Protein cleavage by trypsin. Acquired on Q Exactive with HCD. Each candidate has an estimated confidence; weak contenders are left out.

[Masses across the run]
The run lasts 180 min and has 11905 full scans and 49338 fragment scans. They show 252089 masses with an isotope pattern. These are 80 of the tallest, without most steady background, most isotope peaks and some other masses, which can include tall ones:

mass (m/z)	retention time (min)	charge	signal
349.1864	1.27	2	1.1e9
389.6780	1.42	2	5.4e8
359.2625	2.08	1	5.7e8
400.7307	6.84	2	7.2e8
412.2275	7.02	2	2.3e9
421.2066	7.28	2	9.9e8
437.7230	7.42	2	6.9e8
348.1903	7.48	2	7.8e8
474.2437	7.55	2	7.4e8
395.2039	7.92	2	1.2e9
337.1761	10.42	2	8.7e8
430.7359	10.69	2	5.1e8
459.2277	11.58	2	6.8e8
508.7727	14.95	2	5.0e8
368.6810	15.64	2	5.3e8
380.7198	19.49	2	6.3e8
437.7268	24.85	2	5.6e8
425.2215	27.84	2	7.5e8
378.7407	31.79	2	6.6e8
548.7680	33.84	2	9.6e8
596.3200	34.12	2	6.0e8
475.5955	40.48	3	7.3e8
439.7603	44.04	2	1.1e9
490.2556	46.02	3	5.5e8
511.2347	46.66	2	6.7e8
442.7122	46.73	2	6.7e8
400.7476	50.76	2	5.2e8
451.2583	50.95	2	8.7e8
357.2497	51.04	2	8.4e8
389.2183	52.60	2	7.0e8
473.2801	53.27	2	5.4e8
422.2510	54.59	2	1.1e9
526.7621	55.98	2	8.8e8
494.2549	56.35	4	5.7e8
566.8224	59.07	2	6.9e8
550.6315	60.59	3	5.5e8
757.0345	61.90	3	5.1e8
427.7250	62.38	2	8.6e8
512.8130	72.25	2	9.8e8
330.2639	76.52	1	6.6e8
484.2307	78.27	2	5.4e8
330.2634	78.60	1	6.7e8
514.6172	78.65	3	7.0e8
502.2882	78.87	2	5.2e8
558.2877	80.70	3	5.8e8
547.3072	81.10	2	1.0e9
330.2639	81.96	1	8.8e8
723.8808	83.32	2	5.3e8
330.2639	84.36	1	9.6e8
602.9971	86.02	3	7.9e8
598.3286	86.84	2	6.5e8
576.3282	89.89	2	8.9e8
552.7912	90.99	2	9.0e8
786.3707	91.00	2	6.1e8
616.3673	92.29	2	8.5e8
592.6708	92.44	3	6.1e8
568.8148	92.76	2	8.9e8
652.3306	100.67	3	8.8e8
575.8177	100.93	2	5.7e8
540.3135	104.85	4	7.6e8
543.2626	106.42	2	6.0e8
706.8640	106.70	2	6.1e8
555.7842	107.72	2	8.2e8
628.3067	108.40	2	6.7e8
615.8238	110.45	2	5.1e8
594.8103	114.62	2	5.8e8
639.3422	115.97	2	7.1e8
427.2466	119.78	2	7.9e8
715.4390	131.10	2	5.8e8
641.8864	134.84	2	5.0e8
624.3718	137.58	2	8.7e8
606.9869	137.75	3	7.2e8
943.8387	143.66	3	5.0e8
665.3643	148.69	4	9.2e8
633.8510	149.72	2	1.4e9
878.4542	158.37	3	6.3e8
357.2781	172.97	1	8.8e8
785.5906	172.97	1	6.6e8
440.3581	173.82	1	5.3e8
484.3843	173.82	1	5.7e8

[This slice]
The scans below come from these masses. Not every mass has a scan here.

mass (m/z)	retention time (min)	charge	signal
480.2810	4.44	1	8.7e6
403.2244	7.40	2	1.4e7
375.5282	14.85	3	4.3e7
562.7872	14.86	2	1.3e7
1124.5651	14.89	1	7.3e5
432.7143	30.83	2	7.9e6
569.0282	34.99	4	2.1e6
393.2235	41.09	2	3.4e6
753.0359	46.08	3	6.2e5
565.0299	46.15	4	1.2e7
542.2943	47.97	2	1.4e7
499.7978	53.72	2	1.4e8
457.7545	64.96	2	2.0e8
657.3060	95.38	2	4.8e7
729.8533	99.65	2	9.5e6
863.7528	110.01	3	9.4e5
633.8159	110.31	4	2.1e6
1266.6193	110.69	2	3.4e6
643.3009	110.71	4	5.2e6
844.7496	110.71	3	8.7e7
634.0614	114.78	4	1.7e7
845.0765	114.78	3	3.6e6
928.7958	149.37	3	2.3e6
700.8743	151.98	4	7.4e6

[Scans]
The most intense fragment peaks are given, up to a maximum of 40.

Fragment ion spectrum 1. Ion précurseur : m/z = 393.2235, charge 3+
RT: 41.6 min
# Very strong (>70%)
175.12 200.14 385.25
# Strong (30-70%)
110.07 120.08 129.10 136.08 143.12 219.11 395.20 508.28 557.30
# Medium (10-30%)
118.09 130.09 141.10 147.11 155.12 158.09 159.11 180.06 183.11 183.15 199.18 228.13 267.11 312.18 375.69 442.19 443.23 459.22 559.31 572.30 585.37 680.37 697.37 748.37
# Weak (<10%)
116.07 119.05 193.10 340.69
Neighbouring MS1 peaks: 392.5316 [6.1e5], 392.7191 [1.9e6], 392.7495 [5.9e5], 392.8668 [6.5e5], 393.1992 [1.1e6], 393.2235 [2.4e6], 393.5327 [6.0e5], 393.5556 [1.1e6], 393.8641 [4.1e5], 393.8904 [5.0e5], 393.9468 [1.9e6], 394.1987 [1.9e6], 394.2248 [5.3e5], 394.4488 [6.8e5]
Assignment: unknown

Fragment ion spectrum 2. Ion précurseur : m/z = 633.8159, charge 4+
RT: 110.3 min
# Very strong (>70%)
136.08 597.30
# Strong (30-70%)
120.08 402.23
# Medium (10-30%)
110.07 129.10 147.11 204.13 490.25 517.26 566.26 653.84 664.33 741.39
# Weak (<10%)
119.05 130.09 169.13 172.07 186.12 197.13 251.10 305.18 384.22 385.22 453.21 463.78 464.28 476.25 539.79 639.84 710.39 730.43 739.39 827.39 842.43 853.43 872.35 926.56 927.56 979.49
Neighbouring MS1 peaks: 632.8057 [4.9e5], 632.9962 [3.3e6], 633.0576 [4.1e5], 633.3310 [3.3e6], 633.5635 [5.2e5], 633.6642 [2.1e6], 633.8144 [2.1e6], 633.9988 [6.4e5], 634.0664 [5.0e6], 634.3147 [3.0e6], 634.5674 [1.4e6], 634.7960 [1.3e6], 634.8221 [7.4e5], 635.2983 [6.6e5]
Assignment: LRDIQDTHVDLLGNDYFDPTGK (very strong)
Interpreted peaks: y1 (147.11) | y2 (204.13) | y3 (305.18) | y4 (402.23) | y5 (517.26) | y6 (664.33) | y7 (827.39) | b3 (385.22) | b6 (741.39) | b7 (842.43) | b8 (979.49) | b8++ (490.25) | b9++ (539.79) | b10++ (597.30) | b11++ (653.84) | b12++ (710.39) | b15++ (853.43) | y1-H2O (129.10) | y1-NH3 (130.09) | y2-H2O (186.12) | y4-H2O (384.22) | int(GN) (172.07) | int(DTHV) (453.21) | immonium H (110.07) | immonium F (120.08) | immonium Y (136.08)

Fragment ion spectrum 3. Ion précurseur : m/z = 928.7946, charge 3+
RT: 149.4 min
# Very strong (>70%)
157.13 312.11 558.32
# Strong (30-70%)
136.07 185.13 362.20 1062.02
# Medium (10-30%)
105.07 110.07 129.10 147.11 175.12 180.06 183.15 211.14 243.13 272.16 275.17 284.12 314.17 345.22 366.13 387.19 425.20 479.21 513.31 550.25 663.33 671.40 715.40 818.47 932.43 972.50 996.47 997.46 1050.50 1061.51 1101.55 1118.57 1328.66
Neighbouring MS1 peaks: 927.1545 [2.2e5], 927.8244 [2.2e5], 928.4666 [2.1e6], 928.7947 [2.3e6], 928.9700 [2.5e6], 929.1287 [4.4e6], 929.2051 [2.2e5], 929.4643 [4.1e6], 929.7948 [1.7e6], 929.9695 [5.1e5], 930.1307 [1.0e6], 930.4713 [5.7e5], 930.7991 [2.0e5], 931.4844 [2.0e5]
Assignment: ALSDYLIQQSAEHNIEQELQEAVR (strong)
Interpreted peaks: y1 (175.12) | y3 (345.22) | y6 (715.40) | y8 (972.50) | y9 (1101.55) | y11 (1328.66) | y18++ (1061.51) | b2 (185.13) | b3 (272.16) | b4 (387.19) | b5 (550.25) | b6 (663.33) | y16-NH3++ (932.43) | y17-NH3++ (996.47) | a2 (157.13) | int(IE) (243.13) | int(SDY) (366.13) | immonium H (110.07) | immonium Y (136.07)

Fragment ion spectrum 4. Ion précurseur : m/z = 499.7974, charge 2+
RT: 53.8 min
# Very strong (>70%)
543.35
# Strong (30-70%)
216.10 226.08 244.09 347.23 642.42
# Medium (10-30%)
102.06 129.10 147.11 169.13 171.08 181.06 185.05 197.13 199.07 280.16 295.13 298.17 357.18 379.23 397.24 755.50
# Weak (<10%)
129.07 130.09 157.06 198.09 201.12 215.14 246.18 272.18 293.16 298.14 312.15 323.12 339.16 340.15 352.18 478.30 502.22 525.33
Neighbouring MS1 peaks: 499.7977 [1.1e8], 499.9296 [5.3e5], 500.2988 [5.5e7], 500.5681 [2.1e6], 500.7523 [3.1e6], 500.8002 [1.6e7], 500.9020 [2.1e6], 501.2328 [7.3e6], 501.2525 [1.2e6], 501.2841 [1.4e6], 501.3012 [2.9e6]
Assignment: NEIVPVTVK (very strong)
Interpreted peaks: y1 (147.11) | y2 (246.18) | y3 (347.23) | y5 (543.35) | y5++ (272.18) | y6 (642.42) | y7 (755.50) | b2 (244.09) | b3 (357.18) | y1-H2O (129.10) | y1-NH3 (130.09) | y4-NH3++ (215.14) | y5-H2O (525.33) | b2-H2O (226.08) | b3-H2O (339.16) | b3-NH3 (340.15) | a2 (216.10) | int(VP-CO) (169.13) | int(VP) (197.13) | int(VT) (201.12) | int(PVT-H2O) (280.16) | int(PVT) (298.17) | int(VPVT) (397.24) | immonium E (102.06)

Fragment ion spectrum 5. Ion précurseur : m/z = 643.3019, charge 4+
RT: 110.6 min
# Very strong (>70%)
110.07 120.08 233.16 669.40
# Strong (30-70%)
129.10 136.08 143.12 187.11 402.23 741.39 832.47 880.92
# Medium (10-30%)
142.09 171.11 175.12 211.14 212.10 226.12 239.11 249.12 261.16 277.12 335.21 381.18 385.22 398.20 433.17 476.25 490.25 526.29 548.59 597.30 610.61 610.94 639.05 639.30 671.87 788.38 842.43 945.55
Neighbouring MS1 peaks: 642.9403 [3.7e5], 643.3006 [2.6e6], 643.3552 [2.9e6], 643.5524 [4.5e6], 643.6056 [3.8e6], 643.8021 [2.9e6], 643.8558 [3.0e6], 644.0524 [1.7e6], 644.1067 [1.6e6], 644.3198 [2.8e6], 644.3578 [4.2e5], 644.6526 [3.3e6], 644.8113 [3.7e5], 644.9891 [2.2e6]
Assignment: LRDIQDTHVDLLGNDYFDPTGK + a calcium ion in place of two protons (+37.947 Da) (site open) (weak)
Interpreted peaks: y4 (402.23) | y7++ (433.17) | y16+++ (610.61) | b3 (385.22) | b6 (741.39) | b7 (842.43) | b8++ (490.25) | b10++ (597.30) | y1-H2O (129.10) | y2-NH3 (187.11) | prec-NH3++++ (639.05) | immonium H (110.07) | immonium F (120.08) | immonium Y (136.08) | y16+++ M+1 (610.94) | prec-NH3++++ M+1 (639.30)

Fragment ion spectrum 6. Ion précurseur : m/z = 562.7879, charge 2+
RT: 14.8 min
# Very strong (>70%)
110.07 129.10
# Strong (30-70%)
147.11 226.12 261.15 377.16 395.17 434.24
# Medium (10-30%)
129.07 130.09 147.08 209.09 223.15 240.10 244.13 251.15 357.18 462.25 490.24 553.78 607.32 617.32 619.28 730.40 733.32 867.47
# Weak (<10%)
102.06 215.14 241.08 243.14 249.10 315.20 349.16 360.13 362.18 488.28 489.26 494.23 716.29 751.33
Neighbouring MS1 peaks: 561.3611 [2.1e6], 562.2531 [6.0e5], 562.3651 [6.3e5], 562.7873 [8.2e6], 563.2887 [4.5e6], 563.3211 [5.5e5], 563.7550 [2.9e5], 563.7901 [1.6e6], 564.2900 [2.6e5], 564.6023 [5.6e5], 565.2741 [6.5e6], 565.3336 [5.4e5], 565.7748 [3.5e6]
Assignment: EQHIENINK (very strong)
Interpreted peaks: y1 (147.11) | y2 (261.15) | y4 (488.28) | y5 (617.32) | y6 (730.40) | y7 (867.47) | y7++ (434.24) | b3 (395.17) | b6 (751.33) | y1-H2O (129.10) | y1-NH3 (130.09) | y2-H2O (243.14) | y2-NH3 (244.13) | y8-H2O++ (489.26) | b2-H2O (240.10) | b2-NH3 (241.08) | b3-H2O (377.16) | b4-H2O (490.24) | b5-H2O (619.28) | b6-H2O (733.32) | a1 (102.06) | prec-H2O++ (553.78) | int(HI-CO) (223.15) | int(HI) (251.15) | int(IEN) (357.18) | int(HIEN) (494.23) | immonium H (110.07)

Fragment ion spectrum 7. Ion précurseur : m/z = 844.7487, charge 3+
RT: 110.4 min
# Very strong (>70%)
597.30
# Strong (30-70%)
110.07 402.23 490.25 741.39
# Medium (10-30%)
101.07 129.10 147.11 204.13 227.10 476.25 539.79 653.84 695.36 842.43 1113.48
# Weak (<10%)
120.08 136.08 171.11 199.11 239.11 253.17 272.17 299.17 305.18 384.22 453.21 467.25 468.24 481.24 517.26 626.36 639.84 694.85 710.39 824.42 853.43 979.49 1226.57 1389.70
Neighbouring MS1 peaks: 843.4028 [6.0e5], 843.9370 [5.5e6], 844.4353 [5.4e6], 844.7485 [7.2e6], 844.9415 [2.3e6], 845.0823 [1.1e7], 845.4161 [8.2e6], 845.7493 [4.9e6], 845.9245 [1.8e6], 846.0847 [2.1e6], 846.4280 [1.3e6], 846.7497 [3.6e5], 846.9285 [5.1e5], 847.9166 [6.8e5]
The same neutral mass as scan 2, in a different charge state and at about the same time. The peaks in common include scan 2's b11++, b12++, b15++, y1, y2, y3, y4 and y5.
Assignment: LRDIQDTHVDLLGNDYFDPTGK (very strong)
Interpreted peaks: y1 (147.11) | y2 (204.13) | y3 (305.18) | y4 (402.23) | y5 (517.26) | y10 (1113.48) | y11 (1226.57) | b5 (626.36) | b6 (741.39) | b7 (842.43) | b8 (979.49) | b8++ (490.25) | b9++ (539.79) | b10++ (597.30) | b11++ (653.84) | b12++ (710.39) | b15++ (853.43) | y1-H2O (129.10) | y4-H2O (384.22) | b2-NH3 (253.17) | b7-H2O (824.42) | b8-H2O++ (481.24) | int(LG) (171.11) | int(PT) (199.11) | int(TH) (239.11) | int(DTHV) (453.21) | immonium Q (101.07) | immonium H (110.07) | immonium F (120.08) | immonium Y (136.08)

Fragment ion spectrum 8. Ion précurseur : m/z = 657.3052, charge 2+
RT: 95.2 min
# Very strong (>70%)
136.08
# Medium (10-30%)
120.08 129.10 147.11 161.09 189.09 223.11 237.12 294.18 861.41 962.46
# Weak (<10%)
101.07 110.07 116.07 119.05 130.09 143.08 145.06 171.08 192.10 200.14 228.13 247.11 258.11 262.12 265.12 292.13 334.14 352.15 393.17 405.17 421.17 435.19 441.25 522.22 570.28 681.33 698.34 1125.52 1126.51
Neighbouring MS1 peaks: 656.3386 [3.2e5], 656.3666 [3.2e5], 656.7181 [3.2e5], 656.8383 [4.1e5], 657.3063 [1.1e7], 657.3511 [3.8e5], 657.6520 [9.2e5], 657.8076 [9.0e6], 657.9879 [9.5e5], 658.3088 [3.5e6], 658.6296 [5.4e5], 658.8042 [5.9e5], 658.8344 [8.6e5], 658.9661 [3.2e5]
Assignment: TSYTYQEFFK (moderate)
Interpreted peaks: y1 (147.11) | y2 (294.18) | y3 (441.25) | y4 (570.28) | y5 (698.34) | y6 (861.41) | y7 (962.46) | y8 (1125.52) | b2 (189.09) | b3 (352.15) | y1-H2O (129.10) | y1-NH3 (130.09) | y5-NH3 (681.33) | b2-H2O (171.08) | b3-H2O (334.14) | b4-H2O (435.19) | a2 (161.09) | int(YT-CO) (237.12) | int(YT-H2O) (247.11) | int(QE) (258.11) | int(YT) (265.12) | int(YQ) (292.13) | int(TYQ) (393.17) | int(QEF) (405.17) | int(YQE) (421.17) | int(TYQE) (522.22) | immonium Q (101.07) | immonium F (120.08) | immonium Y (136.08)

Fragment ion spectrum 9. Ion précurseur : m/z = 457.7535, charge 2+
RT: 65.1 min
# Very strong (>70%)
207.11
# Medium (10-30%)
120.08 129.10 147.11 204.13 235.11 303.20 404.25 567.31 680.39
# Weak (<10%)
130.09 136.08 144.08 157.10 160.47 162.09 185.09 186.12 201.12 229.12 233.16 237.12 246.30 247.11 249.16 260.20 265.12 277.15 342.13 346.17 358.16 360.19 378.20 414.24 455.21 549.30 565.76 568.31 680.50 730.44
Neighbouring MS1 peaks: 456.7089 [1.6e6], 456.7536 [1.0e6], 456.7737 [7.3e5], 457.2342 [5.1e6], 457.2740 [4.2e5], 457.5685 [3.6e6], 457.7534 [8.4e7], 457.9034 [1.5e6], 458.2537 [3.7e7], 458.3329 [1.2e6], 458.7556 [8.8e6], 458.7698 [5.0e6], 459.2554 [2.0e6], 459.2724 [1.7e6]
Assignment: SFLYTVGK (very strong)
Interpreted peaks: y1 (147.11) | y2 (204.13) | y3 (303.20) | y4 (404.25) | y5 (567.31) | y6 (680.39) | b2 (235.11) | y1-H2O (129.10) | y1-NH3 (130.09) | y2-H2O (186.12) | y5-H2O (549.30) | a2 (207.11) | int(VG) (157.10) | int(TV) (201.12) | int(YT-CO) (237.12) | int(YT-H2O) (247.11) | int(LY-CO) (249.16) | int(YT) (265.12) | int(LY) (277.15) | int(LYT-H2O) (360.19) | int(LYT) (378.20) | immonium F (120.08) | immonium Y (136.08)

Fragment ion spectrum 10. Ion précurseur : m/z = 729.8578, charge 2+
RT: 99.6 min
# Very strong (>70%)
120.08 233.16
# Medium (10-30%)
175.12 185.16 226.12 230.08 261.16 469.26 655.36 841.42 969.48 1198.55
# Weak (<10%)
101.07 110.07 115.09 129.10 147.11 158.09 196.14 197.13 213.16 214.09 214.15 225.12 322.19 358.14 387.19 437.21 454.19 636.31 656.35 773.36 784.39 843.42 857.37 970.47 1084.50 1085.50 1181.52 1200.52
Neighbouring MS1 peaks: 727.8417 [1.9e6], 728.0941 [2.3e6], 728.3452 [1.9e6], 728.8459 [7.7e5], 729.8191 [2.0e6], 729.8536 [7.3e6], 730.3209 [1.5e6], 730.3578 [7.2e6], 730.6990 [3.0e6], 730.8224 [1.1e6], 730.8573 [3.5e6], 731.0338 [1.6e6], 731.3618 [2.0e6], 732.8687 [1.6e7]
Assignment: FINDQGESVFFR (very strong)
Interpreted peaks: y1 (175.12) | y2 (322.19) | y3 (469.26) | y5 (655.36) | y6 (784.39) | y7 (841.42) | y8 (969.48) | y9 (1084.50) | y10 (1198.55) | b2 (261.16) | y1-NH3 (158.09) | y10-NH3 (1181.52) | a2 (233.16) | int(ND) (230.08) | int(NDQ) (358.14) | immonium Q (101.07) | immonium F (120.08) | y9 M+1 (1085.50)

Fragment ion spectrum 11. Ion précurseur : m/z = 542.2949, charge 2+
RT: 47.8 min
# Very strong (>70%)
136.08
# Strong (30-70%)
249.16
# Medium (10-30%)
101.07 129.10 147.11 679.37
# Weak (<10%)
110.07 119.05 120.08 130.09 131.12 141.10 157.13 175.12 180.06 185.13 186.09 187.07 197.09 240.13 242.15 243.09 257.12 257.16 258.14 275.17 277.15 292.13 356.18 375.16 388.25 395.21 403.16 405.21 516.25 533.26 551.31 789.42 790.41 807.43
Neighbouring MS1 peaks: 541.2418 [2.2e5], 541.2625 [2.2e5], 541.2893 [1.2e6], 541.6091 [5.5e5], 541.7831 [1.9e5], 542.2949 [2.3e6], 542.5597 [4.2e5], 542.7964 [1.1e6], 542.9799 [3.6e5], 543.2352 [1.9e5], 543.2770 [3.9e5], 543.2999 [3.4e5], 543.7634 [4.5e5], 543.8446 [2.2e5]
Assignment: YLQGAYLQK (very strong)
Interpreted peaks: y1 (147.11) | y2 (275.17) | y3 (388.25) | y4 (551.31) | y6 (679.37) | y7 (807.43) | b2 (277.15) | b3 (405.21) | b5 (533.26) | y1-H2O (129.10) | y1-NH3 (130.09) | y2-H2O (257.16) | y2-NH3 (258.14) | y7-NH3 (790.41) | b5-NH3 (516.25) | a2 (249.16) | int(QG) (186.09) | int(LQ) (242.15) | int(QGA) (257.12) | int(GAY) (292.13) | immonium Q (101.07) | immonium Y (136.08)

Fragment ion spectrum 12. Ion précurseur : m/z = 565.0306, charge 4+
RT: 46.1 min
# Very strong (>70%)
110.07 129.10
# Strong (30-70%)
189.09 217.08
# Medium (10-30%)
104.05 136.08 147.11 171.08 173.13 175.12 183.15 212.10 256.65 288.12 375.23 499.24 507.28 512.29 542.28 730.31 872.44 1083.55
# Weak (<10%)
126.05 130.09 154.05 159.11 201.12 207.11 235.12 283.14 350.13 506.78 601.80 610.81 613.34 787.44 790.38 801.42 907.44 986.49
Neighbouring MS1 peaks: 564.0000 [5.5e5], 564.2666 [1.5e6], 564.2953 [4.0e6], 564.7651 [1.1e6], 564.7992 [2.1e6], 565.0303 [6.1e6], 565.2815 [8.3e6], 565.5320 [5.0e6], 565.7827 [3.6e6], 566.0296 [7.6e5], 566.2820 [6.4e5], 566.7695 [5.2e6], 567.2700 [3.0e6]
Assignment: KVSEAYDMIHPNASTTHTVR (strong); KVAESYDMIHPNASTTHTVR (very weak)
The evidence is split between these peptides.
Interpreted peaks, assuming the first: y1 (175.12) | y3 (375.23) | y4 (512.29) | y4++ (256.65) | y5 (613.34) | y7 (801.42) | y9 (986.49) | y10 (1083.55) | y10++ (542.28) | y11++ (610.81) | y14++ (790.38) | y16++ (907.44) | y11-H2O++ (601.80) | int(ST-H2O) (171.08) | int(TV-CO) (173.13) | int(ST) (189.09) | int(TV) (201.12) | int(PN) (212.10) | int(SE) (217.08) | int(PNA) (283.14) | int(SEA) (288.12) | int(AYD) (350.13) | immonium M (104.05) | immonium H (110.07) | immonium Y (136.08)

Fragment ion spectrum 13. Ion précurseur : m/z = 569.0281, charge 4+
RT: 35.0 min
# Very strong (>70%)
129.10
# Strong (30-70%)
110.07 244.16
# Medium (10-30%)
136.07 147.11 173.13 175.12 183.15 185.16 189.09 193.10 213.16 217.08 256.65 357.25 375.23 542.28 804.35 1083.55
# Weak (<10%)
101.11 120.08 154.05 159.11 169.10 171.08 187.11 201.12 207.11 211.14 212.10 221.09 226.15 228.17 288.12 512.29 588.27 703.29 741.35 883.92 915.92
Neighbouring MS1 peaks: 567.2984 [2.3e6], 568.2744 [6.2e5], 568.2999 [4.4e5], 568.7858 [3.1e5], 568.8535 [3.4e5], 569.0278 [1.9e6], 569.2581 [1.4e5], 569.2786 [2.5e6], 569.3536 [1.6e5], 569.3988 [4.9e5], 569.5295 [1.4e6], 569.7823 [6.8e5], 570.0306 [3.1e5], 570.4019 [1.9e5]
Assignment: KVSEAYDM(ox)IHPNASTTHTVR (very weak)
Interpreted peaks: y1 (175.12) | y3 (375.23) | y4 (512.29) | y4++ (256.65) | y10 (1083.55) | y10++ (542.28) | b2 (228.17) | b2-NH3 (211.14) | a1 (101.11) | int(SEA) (288.12) | immonium H (110.07) | immonium Y (136.07)

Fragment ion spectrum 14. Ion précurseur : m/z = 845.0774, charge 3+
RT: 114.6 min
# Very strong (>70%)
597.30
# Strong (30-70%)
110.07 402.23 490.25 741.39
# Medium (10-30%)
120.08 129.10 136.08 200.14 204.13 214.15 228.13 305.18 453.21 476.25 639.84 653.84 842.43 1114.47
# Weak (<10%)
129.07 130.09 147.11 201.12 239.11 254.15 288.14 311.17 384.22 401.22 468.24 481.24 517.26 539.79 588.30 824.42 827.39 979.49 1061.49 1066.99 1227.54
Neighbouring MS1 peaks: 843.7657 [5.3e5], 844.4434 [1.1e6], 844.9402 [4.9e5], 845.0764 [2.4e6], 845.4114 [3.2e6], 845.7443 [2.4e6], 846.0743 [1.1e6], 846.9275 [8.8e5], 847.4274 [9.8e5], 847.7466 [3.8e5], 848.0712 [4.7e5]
Compared with scan 2, this peptide measures about 0.98 Da heavier. The peaks in common include scan 2's b10++, b11++, y1, y2, y3, y4, y5 and y7.
Assignment: LRDIQDTHVDLLGN(deam)DYFDPTGK (strong)
Interpreted peaks: y1 (147.11) | y2 (204.13) | y3 (305.18) | y4 (402.23) | y5 (517.26) | y7 (827.39) | y10 (1114.47) | y11 (1227.54) | b6 (741.39) | b7 (842.43) | b8 (979.49) | b8++ (490.25) | b9++ (539.79) | b10++ (597.30) | b11++ (653.84) | y1-H2O (129.10) | y1-NH3 (130.09) | y4-H2O (384.22) | b7-H2O (824.42) | b8-H2O++ (481.24) | int(TH) (239.11) | int(DTHV) (453.21) | immonium H (110.07) | immonium F (120.08) | immonium Y (136.08)

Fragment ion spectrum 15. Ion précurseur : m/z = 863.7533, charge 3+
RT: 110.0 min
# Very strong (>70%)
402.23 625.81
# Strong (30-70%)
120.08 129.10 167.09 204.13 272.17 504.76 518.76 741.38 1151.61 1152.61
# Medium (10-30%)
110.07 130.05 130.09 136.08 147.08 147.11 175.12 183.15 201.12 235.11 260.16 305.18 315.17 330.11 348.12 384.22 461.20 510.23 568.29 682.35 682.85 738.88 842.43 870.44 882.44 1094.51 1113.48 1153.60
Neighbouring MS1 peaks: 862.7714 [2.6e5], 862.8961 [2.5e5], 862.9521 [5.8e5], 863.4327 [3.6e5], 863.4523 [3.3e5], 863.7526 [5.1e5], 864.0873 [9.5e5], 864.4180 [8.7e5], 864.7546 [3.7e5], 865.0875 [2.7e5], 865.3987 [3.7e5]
Compared with scan 2, the neutral mass is about 57.00 Da heavier. The peaks in common include scan 2's b6, b7, y1, y2, y3 and y4. Moved by the same mass, divided by the ion's charge: scan 2's b8++ to 518.76, b9++ to 568.29, b10++ to 625.81, b11++ to 682.35, b12++ to 738.88.
Assignment: LRDIQDTH(cam)VDLLGNDYFDPTGK (strong)
Interpreted peaks: y1 (147.11) | y2 (204.13) | y3 (305.18) | y4 (402.23) | y10 (1113.48) | b6 (741.38) | b7 (842.43) | b8++ (518.76) | b9++ (568.29) | b10++ (625.81) | b11++ (682.35) | b12++ (738.88) | b18++ (1094.51) | y1-H2O (129.10) | y1-NH3 (130.09) | y4-H2O (384.22) | int(FDPT) (461.20) | immonium H (110.07) | immonium F (120.08) | immonium Y (136.08) | b11++ M+1 (682.85)

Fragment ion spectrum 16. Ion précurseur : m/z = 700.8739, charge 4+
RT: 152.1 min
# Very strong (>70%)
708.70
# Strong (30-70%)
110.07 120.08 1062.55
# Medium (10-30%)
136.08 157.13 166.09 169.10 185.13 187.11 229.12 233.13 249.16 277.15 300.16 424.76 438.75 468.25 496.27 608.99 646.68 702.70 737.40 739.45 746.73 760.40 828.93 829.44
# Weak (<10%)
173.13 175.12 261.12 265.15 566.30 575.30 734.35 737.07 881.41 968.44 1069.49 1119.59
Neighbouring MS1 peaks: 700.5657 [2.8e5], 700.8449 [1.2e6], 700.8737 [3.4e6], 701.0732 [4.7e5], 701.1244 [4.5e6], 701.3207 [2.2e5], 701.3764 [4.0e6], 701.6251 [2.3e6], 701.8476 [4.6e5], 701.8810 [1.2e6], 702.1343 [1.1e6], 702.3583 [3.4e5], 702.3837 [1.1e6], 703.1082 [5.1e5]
Assignment: LREVLAGHDGTWIAHPAIADIALDVF (strong)
Interpreted peaks: y1 (166.09) | y2 (265.15) | b7 (739.45) | b8++ (438.75) | b9++ (496.27) | b11++ (575.30) | b14++ (760.40) | b15++ (828.93) | b17+++ (608.99) | b18+++ (646.68) | b20++ (1062.55) | b20+++ (708.70) | b11-H2O++ (566.30) | int(LA-CO) (157.13) | int(PA) (169.10) | int(LA) (185.13) | int(EV) (229.12) | int(IAD) (300.16) | int(PAIAD) (468.25) | immonium H (110.07) | immonium F (120.08) | b15++ M+1 (829.44)

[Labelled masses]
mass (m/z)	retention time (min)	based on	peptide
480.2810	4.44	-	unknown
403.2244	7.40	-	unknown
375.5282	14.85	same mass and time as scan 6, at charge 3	EQHIENINK
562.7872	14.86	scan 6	EQHIENINK
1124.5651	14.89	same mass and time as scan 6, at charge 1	EQHIENINK
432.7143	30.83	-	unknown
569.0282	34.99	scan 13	KVSEAYDM(ox)IHPNASTTHTVR (only a guess)
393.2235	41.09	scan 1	unknown
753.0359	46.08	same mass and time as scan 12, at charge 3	KVSEAYDMIHPNASTTHTVR
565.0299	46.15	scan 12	KVSEAYDMIHPNASTTHTVR
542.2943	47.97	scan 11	YLQGAYLQK
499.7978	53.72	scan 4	NEIVPVTVK
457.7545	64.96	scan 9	SFLYTVGK
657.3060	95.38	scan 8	TSYTYQEFFK (uncertain)
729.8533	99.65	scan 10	FINDQGESVFFR
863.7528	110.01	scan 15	LRDIQDTH(cam)VDLLGNDYFDPTGK
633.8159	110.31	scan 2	LRDIQDTHVDLLGNDYFDPTGK
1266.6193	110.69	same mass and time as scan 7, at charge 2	LRDIQDTHVDLLGNDYFDPTGK
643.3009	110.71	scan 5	LRDIQDTHVDLLGNDYFDPTGK plus a calcium ion in place of two protons (+37.947 Da), site not determined (only a guess)
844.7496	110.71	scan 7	LRDIQDTHVDLLGNDYFDPTGK
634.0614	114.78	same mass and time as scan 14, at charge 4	LRDIQDTHVDLLGN(deam)DYFDPTGK
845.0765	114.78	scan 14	LRDIQDTHVDLLGN(deam)DYFDPTGK
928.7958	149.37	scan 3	ALSDYLIQQSAEHNIEQELQEAVR
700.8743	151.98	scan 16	LREVLAGHDGTWIAHPAIADIALDVF